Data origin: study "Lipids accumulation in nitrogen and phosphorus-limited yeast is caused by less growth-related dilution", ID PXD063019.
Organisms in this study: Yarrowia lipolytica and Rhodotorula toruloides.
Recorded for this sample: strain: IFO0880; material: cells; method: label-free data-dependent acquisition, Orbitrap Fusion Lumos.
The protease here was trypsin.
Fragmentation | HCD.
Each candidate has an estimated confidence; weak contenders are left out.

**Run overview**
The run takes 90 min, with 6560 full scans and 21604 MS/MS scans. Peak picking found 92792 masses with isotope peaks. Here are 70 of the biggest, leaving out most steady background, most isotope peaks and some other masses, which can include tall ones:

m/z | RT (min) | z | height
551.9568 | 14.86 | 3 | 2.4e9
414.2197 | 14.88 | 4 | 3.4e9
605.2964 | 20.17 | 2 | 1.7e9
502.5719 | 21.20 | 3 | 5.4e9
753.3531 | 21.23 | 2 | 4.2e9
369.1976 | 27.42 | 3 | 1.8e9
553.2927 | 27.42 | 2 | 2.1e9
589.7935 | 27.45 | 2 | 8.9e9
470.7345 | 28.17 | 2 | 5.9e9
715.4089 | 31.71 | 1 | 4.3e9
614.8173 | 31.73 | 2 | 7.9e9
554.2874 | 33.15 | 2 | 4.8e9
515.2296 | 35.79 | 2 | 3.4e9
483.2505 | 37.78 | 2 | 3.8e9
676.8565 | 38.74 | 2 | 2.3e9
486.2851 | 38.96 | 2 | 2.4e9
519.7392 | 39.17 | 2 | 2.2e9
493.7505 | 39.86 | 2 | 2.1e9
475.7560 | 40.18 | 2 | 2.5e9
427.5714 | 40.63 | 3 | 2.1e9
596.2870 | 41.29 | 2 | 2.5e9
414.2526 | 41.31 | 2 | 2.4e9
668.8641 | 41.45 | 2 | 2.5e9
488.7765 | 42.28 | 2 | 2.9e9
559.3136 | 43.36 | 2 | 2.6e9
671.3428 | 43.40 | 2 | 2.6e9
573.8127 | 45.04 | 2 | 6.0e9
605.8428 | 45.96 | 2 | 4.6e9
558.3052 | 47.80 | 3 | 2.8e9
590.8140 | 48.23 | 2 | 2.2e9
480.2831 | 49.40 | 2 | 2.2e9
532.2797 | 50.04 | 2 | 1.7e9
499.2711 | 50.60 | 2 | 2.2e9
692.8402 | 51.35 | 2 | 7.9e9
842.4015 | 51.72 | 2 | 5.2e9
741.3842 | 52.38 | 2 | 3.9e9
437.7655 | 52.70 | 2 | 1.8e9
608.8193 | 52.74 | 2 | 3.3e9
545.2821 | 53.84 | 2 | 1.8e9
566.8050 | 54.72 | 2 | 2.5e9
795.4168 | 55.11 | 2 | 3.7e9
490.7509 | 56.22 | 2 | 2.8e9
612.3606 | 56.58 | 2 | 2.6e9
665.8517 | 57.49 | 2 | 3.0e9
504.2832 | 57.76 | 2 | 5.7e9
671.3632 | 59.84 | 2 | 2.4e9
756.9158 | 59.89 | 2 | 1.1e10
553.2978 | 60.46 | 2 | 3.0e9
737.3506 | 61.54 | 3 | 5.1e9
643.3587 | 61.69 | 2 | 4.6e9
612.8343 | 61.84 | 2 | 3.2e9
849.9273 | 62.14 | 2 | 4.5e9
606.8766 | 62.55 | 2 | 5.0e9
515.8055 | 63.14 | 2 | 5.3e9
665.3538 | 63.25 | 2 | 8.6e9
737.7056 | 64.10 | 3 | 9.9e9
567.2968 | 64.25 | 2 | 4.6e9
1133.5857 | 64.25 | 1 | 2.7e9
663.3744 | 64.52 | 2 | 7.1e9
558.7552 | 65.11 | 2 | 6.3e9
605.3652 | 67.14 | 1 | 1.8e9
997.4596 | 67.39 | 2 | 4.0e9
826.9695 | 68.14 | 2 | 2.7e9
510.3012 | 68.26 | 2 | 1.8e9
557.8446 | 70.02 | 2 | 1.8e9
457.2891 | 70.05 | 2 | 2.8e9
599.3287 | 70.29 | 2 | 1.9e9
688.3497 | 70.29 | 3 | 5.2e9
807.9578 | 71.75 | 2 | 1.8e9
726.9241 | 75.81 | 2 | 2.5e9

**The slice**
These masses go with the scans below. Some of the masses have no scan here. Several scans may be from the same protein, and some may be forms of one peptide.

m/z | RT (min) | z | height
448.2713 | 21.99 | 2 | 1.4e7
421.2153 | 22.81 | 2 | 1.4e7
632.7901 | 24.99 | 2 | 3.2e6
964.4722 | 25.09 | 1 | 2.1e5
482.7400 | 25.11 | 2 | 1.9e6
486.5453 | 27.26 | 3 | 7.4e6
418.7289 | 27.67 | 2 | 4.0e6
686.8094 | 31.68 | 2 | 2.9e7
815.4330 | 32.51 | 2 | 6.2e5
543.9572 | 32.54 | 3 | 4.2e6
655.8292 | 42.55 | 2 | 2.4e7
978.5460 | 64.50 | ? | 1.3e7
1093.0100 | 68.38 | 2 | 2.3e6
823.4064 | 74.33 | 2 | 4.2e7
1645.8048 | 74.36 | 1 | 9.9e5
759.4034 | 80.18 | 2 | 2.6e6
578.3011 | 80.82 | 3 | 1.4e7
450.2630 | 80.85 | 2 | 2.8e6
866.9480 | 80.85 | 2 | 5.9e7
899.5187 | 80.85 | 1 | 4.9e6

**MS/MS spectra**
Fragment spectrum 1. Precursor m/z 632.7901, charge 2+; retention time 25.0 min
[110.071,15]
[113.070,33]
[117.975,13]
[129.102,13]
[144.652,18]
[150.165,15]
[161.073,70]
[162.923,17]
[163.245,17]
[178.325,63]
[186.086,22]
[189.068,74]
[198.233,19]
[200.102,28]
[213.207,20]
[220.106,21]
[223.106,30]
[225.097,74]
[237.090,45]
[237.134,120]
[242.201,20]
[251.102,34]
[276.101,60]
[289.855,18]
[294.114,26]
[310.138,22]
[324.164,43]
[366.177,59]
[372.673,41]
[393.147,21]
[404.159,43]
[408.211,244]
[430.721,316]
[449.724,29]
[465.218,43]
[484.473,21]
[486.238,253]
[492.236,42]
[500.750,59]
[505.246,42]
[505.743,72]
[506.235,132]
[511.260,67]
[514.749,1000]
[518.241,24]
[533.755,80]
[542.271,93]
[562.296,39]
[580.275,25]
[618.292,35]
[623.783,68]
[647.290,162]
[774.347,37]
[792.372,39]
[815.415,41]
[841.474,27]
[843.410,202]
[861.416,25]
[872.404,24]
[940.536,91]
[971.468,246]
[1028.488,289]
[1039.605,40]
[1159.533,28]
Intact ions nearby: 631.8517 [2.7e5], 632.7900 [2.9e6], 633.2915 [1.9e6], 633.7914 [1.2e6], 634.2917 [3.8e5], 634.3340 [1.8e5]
Putative peptide: VHEGAH(+15.99)PVQGMS [75%]
Assigned peaks:
237.090	y2
294.114	y3
618.292	y6
237.134	b2
366.177	b3
647.290	b6
372.673	b7++
843.410	b8
971.468	b9
486.238	b9++
1028.488	b10
514.749	b10++
1159.533	b11
580.275	b11++
276.101	y3-H2O
404.159	y4-H2O
505.743	b10-H2O++
506.235	b10-NH3++
815.415	a8
623.783	precursor-H2O++
161.073	internal GM-CO
186.086	internal QG
189.068	internal GM
225.097	internal AH(+15.99)
110.071	Imm-H

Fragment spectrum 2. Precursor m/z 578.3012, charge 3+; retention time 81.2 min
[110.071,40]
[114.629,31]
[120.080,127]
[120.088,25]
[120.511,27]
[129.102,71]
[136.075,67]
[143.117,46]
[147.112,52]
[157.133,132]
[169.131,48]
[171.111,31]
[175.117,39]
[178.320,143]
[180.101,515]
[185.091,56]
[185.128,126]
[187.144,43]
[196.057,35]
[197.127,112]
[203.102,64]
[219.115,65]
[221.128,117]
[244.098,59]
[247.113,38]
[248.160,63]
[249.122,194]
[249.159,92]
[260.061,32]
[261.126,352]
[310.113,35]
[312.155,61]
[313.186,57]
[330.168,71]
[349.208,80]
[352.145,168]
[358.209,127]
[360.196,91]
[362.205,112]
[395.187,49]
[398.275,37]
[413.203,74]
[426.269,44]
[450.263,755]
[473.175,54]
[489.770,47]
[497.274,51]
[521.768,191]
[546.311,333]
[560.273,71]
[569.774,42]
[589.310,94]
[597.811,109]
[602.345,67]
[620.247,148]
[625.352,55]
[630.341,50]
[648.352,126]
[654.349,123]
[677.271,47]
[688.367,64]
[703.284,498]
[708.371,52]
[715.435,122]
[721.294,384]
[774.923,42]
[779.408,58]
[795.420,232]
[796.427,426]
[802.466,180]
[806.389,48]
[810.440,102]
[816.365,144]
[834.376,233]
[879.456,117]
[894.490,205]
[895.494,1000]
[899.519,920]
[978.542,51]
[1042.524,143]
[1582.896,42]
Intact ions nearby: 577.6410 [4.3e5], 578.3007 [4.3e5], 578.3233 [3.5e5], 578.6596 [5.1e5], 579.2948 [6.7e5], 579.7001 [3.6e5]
Putative peptide: HGDYFTIPSLDVLQK [99%]
Assigned peaks:
147.112	y1
602.345	y5
715.435	y6
802.466	y7
899.519	y8
450.263	y8++
310.113	b3
473.175	b4
620.247	b5
721.294	b6
834.376	b7
129.102	y1-H2O
703.284	b6-H2O
352.145	b6-H2O++
816.365	b7-H2O
362.205	internal FTI
413.203	internal PSLD
625.352	internal PSLDVL
110.071	Imm-H
120.080	Imm-F
136.075	Imm-Y

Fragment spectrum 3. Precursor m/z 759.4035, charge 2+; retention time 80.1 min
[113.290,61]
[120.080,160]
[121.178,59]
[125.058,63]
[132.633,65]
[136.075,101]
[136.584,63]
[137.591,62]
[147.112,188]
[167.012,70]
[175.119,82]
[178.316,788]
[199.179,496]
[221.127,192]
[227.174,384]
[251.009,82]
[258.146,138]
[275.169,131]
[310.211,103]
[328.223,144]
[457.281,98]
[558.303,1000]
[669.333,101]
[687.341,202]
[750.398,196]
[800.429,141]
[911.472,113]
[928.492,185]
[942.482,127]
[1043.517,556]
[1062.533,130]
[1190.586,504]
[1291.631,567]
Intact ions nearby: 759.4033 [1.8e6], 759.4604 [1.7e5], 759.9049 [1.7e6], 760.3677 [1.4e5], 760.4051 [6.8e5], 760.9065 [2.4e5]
Putative peptide: LLTFDQLEPWQK [99%]
Assigned peaks:
147.112	y1
275.169	y2
558.303	y4
687.341	y5
800.429	y6
928.492	y7
1043.517	y8
1190.586	y9
1291.631	y10
227.174	b2
328.223	b3
258.146	y2-NH3
669.333	y5-H2O
911.472	y7-NH3
310.211	b3-H2O
457.281	b4-H2O
942.482	b8-H2O
199.179	a2
750.398	precursor-H2O++
120.080	Imm-F

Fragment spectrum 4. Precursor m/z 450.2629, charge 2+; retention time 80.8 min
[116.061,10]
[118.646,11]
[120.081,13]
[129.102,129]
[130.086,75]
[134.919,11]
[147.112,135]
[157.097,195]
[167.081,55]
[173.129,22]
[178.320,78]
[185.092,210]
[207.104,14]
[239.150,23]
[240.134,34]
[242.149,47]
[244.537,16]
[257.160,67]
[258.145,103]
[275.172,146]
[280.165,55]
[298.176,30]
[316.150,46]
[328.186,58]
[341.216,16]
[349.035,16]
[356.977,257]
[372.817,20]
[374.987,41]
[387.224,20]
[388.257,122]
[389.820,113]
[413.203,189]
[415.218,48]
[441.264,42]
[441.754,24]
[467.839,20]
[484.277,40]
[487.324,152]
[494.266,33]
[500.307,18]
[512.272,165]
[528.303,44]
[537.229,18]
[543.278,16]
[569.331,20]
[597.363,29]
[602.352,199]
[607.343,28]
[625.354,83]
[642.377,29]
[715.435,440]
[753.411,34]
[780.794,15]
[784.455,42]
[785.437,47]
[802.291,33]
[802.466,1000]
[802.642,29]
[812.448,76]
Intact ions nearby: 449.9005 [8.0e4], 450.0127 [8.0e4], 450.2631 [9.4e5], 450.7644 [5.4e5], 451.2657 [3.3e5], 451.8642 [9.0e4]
Compared with scan 2, the neutral mass is about 833.37 Da lighter. The two peak together, so the shorter may have broken off the longer in the ion source. Shared peaks include that scan's y1, y5, y6 and y7.
Putative peptide: PSLDVLQK [99%]
Assigned peaks:
147.112	y1
275.172	y2
388.257	y3
487.324	y4
602.352	y5
715.435	y6
802.466	y7
185.092	b2
298.176	b3
413.203	b4
512.272	b5
625.354	b6
753.411	b7
129.102	y1-H2O
130.086	y1-NH3
257.160	y2-H2O
258.145	y2-NH3
784.455	y7-H2O
785.437	y7-NH3
167.081	b2-H2O
280.165	b3-H2O
494.266	b5-H2O
607.343	b6-H2O
157.097	a2
484.277	a5
597.363	a6
441.754	precursor-NH3++
242.149	internal LQ
316.150	internal SLD
328.186	internal LDV
341.216	internal VLQ
415.218	internal SLDV

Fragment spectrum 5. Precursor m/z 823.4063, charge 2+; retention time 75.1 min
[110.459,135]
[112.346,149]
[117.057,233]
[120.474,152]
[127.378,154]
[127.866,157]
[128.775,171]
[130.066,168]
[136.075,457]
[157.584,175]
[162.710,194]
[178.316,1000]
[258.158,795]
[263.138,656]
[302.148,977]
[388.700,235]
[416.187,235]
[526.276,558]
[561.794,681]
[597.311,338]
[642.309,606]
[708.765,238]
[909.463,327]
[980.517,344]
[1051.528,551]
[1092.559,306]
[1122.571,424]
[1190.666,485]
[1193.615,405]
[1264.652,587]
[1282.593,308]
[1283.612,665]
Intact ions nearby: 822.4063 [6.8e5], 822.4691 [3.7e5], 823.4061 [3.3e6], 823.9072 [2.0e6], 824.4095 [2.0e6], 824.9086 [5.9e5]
Putative peptide: SELSHELIAAAAAYEA [90%]
Assigned peaks:
1092.559	y11
909.463	b8
980.517	b9
1051.528	b10
526.276	b10++
1122.571	b11
561.794	b11++
1193.615	b12
597.311	b12++
1264.652	b13
136.075	Imm-Y

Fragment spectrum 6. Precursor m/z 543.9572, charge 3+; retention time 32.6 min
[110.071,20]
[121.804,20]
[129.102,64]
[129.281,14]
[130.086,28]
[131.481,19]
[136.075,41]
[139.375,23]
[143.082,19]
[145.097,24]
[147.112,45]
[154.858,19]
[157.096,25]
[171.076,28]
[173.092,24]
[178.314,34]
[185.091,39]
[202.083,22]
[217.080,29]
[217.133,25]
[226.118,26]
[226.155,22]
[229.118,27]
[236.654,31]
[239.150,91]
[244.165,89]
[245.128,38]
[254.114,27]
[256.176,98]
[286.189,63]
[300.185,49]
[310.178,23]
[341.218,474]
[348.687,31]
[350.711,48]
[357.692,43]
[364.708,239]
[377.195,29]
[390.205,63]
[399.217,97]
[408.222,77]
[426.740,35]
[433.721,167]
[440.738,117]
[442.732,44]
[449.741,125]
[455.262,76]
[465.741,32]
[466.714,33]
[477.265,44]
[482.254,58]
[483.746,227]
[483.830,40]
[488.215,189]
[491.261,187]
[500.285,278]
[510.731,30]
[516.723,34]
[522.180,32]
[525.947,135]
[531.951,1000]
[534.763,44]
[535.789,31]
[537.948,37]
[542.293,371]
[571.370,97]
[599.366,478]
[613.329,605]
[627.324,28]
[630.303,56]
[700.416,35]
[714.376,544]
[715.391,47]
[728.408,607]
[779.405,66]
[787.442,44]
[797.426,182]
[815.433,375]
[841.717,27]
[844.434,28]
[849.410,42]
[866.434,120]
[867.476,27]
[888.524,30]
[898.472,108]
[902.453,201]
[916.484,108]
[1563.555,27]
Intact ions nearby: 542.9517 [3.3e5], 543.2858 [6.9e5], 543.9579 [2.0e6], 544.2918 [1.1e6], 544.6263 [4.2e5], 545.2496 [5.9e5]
Putative peptide: VRPFVESTTASNPPK [99%]
Assigned peaks:
147.112	y1
244.165	y2
341.218	y3
455.262	y4
542.293	y5
613.329	y6
714.376	y7
357.692	y7++
902.453	y9
256.176	b2
599.366	b5
300.185	b5++
728.408	b6
364.708	b6++
815.433	b7
408.222	b7++
916.484	b8
129.102	y1-H2O
130.086	y1-NH3
226.155	y2-H2O
348.687	y7-H2O++
239.150	b2-NH3
797.426	b7-H2O
399.217	b7-H2O++
898.472	b8-H2O
449.741	b8-H2O++
535.789	b10-H2O++
571.370	a5
700.416	a6
787.442	a7
145.097	internal TA-CO
173.092	internal TA
202.083	internal SN
217.080	internal ES
217.133	internal PF-CO
229.118	internal VE
245.128	internal PF

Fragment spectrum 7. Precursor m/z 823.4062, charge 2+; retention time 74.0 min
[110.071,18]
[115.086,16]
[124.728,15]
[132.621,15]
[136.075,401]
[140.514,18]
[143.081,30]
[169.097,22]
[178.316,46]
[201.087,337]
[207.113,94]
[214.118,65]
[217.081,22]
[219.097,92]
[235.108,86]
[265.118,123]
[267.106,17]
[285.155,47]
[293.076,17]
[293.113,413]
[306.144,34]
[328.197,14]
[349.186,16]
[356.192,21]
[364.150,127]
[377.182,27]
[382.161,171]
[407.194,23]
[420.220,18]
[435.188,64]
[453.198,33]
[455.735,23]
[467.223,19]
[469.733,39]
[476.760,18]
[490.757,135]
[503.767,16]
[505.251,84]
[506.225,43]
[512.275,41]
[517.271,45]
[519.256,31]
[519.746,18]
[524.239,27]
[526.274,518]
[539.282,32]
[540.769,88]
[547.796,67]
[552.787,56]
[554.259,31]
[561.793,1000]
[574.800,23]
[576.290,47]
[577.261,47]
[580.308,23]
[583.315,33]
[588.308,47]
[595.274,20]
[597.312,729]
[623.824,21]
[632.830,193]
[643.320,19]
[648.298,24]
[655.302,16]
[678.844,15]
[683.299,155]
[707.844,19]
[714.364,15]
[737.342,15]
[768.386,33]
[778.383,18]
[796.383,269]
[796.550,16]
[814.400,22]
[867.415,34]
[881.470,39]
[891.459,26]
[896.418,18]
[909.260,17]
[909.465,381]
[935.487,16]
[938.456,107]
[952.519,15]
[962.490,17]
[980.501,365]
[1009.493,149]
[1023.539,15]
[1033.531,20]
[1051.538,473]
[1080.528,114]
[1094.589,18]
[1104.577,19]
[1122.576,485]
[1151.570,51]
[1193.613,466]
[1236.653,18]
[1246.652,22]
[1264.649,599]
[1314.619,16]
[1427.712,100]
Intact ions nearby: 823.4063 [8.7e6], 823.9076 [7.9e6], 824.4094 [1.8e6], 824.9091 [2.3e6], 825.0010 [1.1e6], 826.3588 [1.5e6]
Same precursor as scan 5. Shared peaks include that scan's b9, b10, b10++, b11, b11++, b12, b12++ and b13.
Putative peptide: SELSHELIAAAAAYEA [99%]
Assigned peaks:
219.097	y2
382.161	y3
453.198	y4
524.239	y5
595.274	y6
737.342	y8
217.081	b2
554.259	b5
683.299	b6
796.383	b7
909.465	b8
980.501	b9
490.757	b9++
1051.538	b10
526.274	b10++
1122.576	b11
561.793	b11++
1193.613	b12
597.312	b12++
1264.649	b13
632.830	b13++
1427.712	b14
714.364	b14++
201.087	y2-H2O
364.150	y3-H2O
435.188	y4-H2O
506.225	y5-H2O
577.261	y6-H2O
648.298	y7-H2O
778.383	b7-H2O
891.459	b8-H2O
962.490	b9-H2O
1033.531	b10-H2O
517.271	b10-H2O++
1104.577	b11-H2O
552.787	b11-H2O++
588.308	b12-H2O++
1246.652	b13-H2O
623.824	b13-H2O++
655.302	a6
768.386	a7
881.470	a8
1094.589	a11
1236.653	a13
814.400	precursor-H2O++
115.086	internal AA-CO
143.081	internal AA
207.113	internal AY-CO
214.118	internal AAA
235.108	internal AY
265.118	internal YE-CO
285.155	internal AAAA
293.113	internal YE
306.144	internal AAY
377.182	internal AAAY
467.223	internal ELSH
110.071	Imm-H
136.075	Imm-Y

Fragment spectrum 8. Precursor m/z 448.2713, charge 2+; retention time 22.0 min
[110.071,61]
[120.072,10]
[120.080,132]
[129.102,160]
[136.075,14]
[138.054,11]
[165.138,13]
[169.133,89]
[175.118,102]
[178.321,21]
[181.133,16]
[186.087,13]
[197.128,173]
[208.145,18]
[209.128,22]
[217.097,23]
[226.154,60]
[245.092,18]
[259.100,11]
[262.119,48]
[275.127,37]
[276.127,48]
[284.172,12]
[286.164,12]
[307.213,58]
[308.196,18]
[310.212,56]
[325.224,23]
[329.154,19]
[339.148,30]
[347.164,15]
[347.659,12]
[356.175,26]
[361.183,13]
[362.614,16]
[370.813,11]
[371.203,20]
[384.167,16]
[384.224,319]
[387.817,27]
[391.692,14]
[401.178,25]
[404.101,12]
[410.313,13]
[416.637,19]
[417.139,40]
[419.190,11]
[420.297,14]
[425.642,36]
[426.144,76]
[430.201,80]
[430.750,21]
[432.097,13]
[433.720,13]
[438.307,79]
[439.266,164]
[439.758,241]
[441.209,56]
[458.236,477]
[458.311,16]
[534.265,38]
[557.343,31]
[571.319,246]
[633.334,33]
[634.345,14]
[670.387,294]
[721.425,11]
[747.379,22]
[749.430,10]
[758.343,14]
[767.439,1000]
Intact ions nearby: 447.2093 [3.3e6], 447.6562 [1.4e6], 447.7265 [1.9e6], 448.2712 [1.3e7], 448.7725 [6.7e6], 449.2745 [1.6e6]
Putative peptide: KPVIPGER [99%]
Assigned peaks:
175.118	y1
361.183	y3
458.236	y4
571.319	y5
286.164	y5++
670.387	y6
767.439	y7
384.224	y7++
226.154	b2
325.224	b3
438.307	b4
721.425	b7
441.209	y4-NH3
749.430	y7-H2O
208.145	b2-H2O
209.128	b2-NH3
307.213	b3-H2O
308.196	b3-NH3
420.297	b4-H2O
410.313	a4
439.266	precursor-H2O++
439.758	precursor-NH3++
169.133	internal PV-CO
197.128	internal PV
310.212	internal PVI

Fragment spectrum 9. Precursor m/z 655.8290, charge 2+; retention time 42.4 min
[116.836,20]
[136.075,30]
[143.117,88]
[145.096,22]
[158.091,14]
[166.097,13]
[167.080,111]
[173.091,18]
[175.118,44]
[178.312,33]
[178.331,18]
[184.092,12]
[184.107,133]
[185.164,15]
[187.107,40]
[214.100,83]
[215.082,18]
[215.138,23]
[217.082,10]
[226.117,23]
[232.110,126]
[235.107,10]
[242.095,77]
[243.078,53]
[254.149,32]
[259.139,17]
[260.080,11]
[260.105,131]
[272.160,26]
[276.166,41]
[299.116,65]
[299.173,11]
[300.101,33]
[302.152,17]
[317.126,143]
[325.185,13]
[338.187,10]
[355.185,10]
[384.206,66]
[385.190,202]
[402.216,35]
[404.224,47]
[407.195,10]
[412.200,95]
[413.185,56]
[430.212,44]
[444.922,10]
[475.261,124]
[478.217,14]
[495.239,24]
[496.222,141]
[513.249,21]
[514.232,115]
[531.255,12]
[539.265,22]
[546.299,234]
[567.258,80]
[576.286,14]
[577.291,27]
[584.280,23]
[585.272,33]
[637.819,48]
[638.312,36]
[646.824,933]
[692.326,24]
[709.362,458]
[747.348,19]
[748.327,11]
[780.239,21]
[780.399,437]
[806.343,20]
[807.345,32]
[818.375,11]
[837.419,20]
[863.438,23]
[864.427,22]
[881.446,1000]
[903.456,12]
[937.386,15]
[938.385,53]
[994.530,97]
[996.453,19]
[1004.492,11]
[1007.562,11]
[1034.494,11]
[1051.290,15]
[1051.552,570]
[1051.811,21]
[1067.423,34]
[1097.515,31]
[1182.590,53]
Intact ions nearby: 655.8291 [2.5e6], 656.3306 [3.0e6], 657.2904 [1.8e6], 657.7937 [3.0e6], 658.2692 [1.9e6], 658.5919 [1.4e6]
Putative peptide: QMGITAYAAQTR [99%]
Assigned peaks:
175.118	y1
276.166	y2
404.224	y3
475.261	y4
546.299	y5
709.362	y6
355.185	y6++
780.399	y7
881.446	y8
994.530	y9
1051.552	y10
1182.590	y11
260.105	b2
317.126	b3
430.212	b4
531.255	b5
158.091	y1-NH3
259.139	y2-NH3
863.438	y8-H2O
864.427	y8-NH3
242.095	b2-H2O
243.078	b2-NH3
299.116	b3-H2O
300.101	b3-NH3
412.200	b4-H2O
413.185	b4-NH3
513.249	b5-H2O
514.232	b5-NH3
584.280	b6-H2O
585.272	b6-NH3
747.348	b7-H2O
748.327	b7-NH3
232.110	a2
402.216	a4
646.824	precursor-H2O++
145.096	internal TA-CO
173.091	internal TA
215.138	internal IT
235.107	internal AY
254.149	internal GIT-H2O
272.160	internal GIT
302.152	internal MGI
136.075	Imm-Y

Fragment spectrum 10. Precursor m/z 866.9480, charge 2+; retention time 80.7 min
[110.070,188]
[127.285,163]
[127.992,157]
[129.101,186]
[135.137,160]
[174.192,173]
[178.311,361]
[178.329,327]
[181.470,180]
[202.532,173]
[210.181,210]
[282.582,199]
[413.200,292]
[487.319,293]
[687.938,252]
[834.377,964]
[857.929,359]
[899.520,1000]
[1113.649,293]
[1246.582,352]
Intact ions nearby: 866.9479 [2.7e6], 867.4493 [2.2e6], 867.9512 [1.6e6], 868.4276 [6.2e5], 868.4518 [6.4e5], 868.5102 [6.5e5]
Putative peptide: HGDYFTIPSLDVLQK [60%]
Assigned peaks:
487.319	y4
899.520	y8
1113.649	y10
834.377	b7
1246.582	b11
129.101	y1-H2O
413.200	internal PSLD
110.070	Imm-H

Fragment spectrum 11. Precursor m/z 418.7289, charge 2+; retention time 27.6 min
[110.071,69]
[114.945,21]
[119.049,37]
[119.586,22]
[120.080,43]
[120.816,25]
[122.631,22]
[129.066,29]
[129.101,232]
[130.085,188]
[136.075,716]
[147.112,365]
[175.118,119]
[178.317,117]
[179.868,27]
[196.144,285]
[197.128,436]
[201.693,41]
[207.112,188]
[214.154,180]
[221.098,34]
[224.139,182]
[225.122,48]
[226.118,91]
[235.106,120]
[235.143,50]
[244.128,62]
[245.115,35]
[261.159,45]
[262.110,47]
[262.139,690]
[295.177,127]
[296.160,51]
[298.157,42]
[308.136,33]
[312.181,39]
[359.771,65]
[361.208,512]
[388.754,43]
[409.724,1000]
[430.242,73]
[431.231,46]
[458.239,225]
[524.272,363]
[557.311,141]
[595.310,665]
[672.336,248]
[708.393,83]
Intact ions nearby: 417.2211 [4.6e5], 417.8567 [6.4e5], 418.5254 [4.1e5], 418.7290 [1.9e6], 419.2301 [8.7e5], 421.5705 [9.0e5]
Putative peptide: QLAYVDK [98%]
Assigned peaks:
147.112	y1
262.139	y2
361.208	y3
524.272	y4
595.310	y5
298.157	y5++
708.393	y6
129.101	y1-H2O
130.085	y1-NH3
244.128	y2-H2O
245.115	y2-NH3
224.139	b2-H2O
225.122	b2-NH3
295.177	b3-H2O
296.160	b3-NH3
458.239	b4-H2O
557.311	b5-H2O
672.336	b6-H2O
214.154	a2
409.724	precursor-H2O++
207.112	internal AY-CO
235.106	internal AY
136.075	Imm-Y

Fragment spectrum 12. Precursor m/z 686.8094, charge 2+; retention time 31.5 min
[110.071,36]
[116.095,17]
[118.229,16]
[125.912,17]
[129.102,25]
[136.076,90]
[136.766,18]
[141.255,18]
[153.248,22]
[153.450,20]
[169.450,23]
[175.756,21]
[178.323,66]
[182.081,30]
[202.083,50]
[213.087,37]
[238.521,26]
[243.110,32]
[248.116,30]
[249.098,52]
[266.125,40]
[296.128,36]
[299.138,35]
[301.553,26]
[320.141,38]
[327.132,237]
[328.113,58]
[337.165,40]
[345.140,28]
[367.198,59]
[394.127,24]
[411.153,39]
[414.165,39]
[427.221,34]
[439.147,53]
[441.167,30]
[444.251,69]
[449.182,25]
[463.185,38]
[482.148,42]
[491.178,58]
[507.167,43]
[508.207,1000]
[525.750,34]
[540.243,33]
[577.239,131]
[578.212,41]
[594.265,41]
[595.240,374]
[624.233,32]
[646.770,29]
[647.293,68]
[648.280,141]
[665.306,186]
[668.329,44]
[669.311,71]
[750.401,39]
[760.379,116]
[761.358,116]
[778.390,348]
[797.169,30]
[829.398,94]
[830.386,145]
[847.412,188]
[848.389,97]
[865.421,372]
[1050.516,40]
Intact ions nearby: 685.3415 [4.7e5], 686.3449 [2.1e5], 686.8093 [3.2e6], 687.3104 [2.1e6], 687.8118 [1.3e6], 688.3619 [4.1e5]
Putative peptide: QHAEQAISPDNY [99%]
Assigned peaks:
182.081	y1
296.128	y2
411.153	y3
508.207	y4
595.240	y5
266.125	b2
337.165	b3
594.265	b5
665.306	b6
778.390	b7
865.421	b8
394.127	y3-NH3
491.178	y4-NH3
578.212	y5-NH3
248.116	b2-H2O
249.098	b2-NH3
320.141	b3-NH3
449.182	b4-NH3
577.239	b5-NH3
647.293	b6-H2O
648.280	b6-NH3
760.379	b7-H2O
761.358	b7-NH3
847.412	b8-H2O
848.389	b8-NH3
213.087	internal PD
327.132	internal PDN
414.165	internal SPDN
110.071	Imm-H
136.076	Imm-Y

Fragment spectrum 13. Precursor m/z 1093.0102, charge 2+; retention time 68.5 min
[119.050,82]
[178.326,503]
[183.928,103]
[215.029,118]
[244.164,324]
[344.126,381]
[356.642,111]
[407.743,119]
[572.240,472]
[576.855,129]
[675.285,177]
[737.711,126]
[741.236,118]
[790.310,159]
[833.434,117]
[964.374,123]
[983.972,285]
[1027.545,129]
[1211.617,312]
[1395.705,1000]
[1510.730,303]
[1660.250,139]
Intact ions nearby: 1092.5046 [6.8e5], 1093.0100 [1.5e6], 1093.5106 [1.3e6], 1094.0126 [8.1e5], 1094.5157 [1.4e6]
Putative peptide: MSPMDIDPSPSSPNSGIDIPK [90%]
Assigned peaks:
244.164	y2
1027.545	y10
1211.617	y12
1395.705	y14
1510.730	y15
983.972	y19++
675.285	b6
790.310	b7
344.126	internal PMD
572.240	internal PMDID

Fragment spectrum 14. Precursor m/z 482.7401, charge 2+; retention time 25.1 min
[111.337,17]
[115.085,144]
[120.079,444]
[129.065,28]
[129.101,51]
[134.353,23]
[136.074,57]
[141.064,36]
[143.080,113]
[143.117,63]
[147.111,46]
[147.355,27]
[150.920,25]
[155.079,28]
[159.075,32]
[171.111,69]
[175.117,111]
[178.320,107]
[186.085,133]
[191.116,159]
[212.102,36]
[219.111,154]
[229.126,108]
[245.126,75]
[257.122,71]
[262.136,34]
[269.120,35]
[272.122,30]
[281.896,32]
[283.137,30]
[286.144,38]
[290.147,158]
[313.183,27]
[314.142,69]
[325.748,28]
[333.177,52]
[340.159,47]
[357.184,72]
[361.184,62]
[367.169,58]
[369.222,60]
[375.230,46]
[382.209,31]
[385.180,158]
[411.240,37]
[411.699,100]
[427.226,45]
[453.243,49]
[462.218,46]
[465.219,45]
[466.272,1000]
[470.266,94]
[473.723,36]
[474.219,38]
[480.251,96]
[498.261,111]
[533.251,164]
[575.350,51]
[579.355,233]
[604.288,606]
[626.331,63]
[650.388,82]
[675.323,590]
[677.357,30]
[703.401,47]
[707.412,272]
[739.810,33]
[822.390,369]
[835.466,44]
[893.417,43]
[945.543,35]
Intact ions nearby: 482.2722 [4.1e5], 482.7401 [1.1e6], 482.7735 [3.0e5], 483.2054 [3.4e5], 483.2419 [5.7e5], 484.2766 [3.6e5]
Putative peptide: AAFAAAEADK [99%]
Assigned peaks:
147.111	y1
262.136	y2
333.177	y3
462.218	y4
533.251	y5
604.288	y6
675.323	y7
822.390	y8
411.699	y8++
143.080	b2
290.147	b3
361.184	b4
129.101	y1-H2O
115.085	a2
474.219	precursor-NH3++
272.122	internal AAE
120.079	Imm-F

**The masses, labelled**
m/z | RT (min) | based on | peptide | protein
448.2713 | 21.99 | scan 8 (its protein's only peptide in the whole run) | KPVIPGER | WHIM1 domain-containing protein (A0A0K3CF73) (rests on one peptide)
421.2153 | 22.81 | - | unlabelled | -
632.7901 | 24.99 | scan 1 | VHEGAH(+15.99)PVQGMS (uncertain) | BY PROTMAP: gi|472587548|gb|EMS25044.1| protein of GFA family [Rhodosporidium toruloides NP11] gi|647398596|emb|CDR42637.1| RHTO0S07e02432g1_1 [Rhodosporidium toruloides] (A0A0K3CH05), if the peptide is right
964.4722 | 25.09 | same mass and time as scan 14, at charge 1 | AAFAAAEADK | Phosphoglycerate mutase family protein (A0A2T0A1F5)
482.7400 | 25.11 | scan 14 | AAFAAAEADK | Phosphoglycerate mutase family protein (A0A2T0A1F5)
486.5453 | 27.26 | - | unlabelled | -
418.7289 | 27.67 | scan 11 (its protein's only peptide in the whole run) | QLAYVDK | RHTO0S05e00496g1_1 (A0A061ARJ6) (rests on one peptide)
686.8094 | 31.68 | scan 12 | QHAEQAISPDNY | Phosphoglycerate mutase family protein (A0A2T0A1F5)
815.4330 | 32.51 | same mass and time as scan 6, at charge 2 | VRPFVESTTASNPPK | BY PROTMAP: gi|472587165|gb|EMS24664.1| zinc metalloprotease [Rhodosporidium toruloides NP11] gi|647394648|emb|CDR35881.1| RHTO0S01e09296g1_1 [Rhodosporidium toruloides] (A0A0K3CA83)
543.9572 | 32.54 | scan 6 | VRPFVESTTASNPPK | BY PROTMAP: gi|472587165|gb|EMS24664.1| zinc metalloprotease [Rhodosporidium toruloides NP11] gi|647394648|emb|CDR35881.1| RHTO0S01e09296g1_1 [Rhodosporidium toruloides] (A0A0K3CA83)
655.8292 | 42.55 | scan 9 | QMGITAYAAQTR | Splicing factor Cactin (A0A0K3C928)
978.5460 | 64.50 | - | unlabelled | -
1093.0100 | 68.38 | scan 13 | MSPMDIDPSPSSPNSGIDIPK | BY PROTMAP: gi|472587165|gb|EMS24664.1| zinc metalloprotease [Rhodosporidium toruloides NP11] gi|647394648|emb|CDR35881.1| RHTO0S01e09296g1_1 [Rhodosporidium toruloides] (A0A0K3CA83)
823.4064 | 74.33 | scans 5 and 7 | SELSHELIAAAAAYEA | Phosphoglycerate mutase family protein (A0A2T0A1F5)
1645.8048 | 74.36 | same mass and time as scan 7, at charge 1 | SELSHELIAAAAAYEA | Phosphoglycerate mutase family protein (A0A2T0A1F5)
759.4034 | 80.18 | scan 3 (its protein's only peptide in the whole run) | LLTFDQLEPWQK | RHTO0S04e00870g1_1 (A0A061AUP6) (rests on one peptide)
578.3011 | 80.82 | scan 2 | HGDYFTIPSLDVLQK | BY PROTMAP: gi|342320334|gb|EGU12275.1| putative Nucleoporin [Rhodotorula glutinis ATCC 204091] (A0A0K3CVZ5)
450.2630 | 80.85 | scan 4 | PSLDVLQK | BY PROTMAP: gi|342320334|gb|EGU12275.1| putative Nucleoporin [Rhodotorula glutinis ATCC 204091] (A0A0K3CVZ5)
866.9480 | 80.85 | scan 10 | HGDYFTIPSLDVLQK (uncertain) | BY PROTMAP: gi|342320334|gb|EGU12275.1| putative Nucleoporin [Rhodotorula glutinis ATCC 204091] (A0A0K3CVZ5), if the peptide is right
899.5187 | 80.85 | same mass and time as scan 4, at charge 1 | PSLDVLQK | BY PROTMAP: gi|342320334|gb|EGU12275.1| putative Nucleoporin [Rhodotorula glutinis ATCC 204091] (A0A0K3CVZ5)

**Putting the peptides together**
- Scans 2 and 4: 2 peptides of BY PROTMAP: gi|342320334|gb|EGU12275.1| putative Nucleoporin [Rhodotorula glutinis ATCC 204091] (FGENESH: predicted gene_18.18, A0A0K3CVZ5). These scans cover residues 1945-1959 of its 2090 residues. Scan 10 may belong here too.
- Scans 5, 7, 12 and 14: 3 peptides of Phosphoglycerate mutase family protein (AAT19DRAFT_9949, A0A2T0A1F5). These scans cover residues 24-39, 64-73 and 94-105 of its 105 residues.
- Scans 6 and 13: 2 peptides of BY PROTMAP: gi|472587165|gb|EMS24664.1| zinc metalloprotease [Rhodosporidium toruloides NP11] gi|647394648|emb|CDR35881.1| RHTO0S01e09296g1_1 [Rhodosporidium toruloides] (FGENESH: predicted gene_2.470, A0A0K3CA83). These scans cover residues 1-21 and 275-289 of its 1066 residues.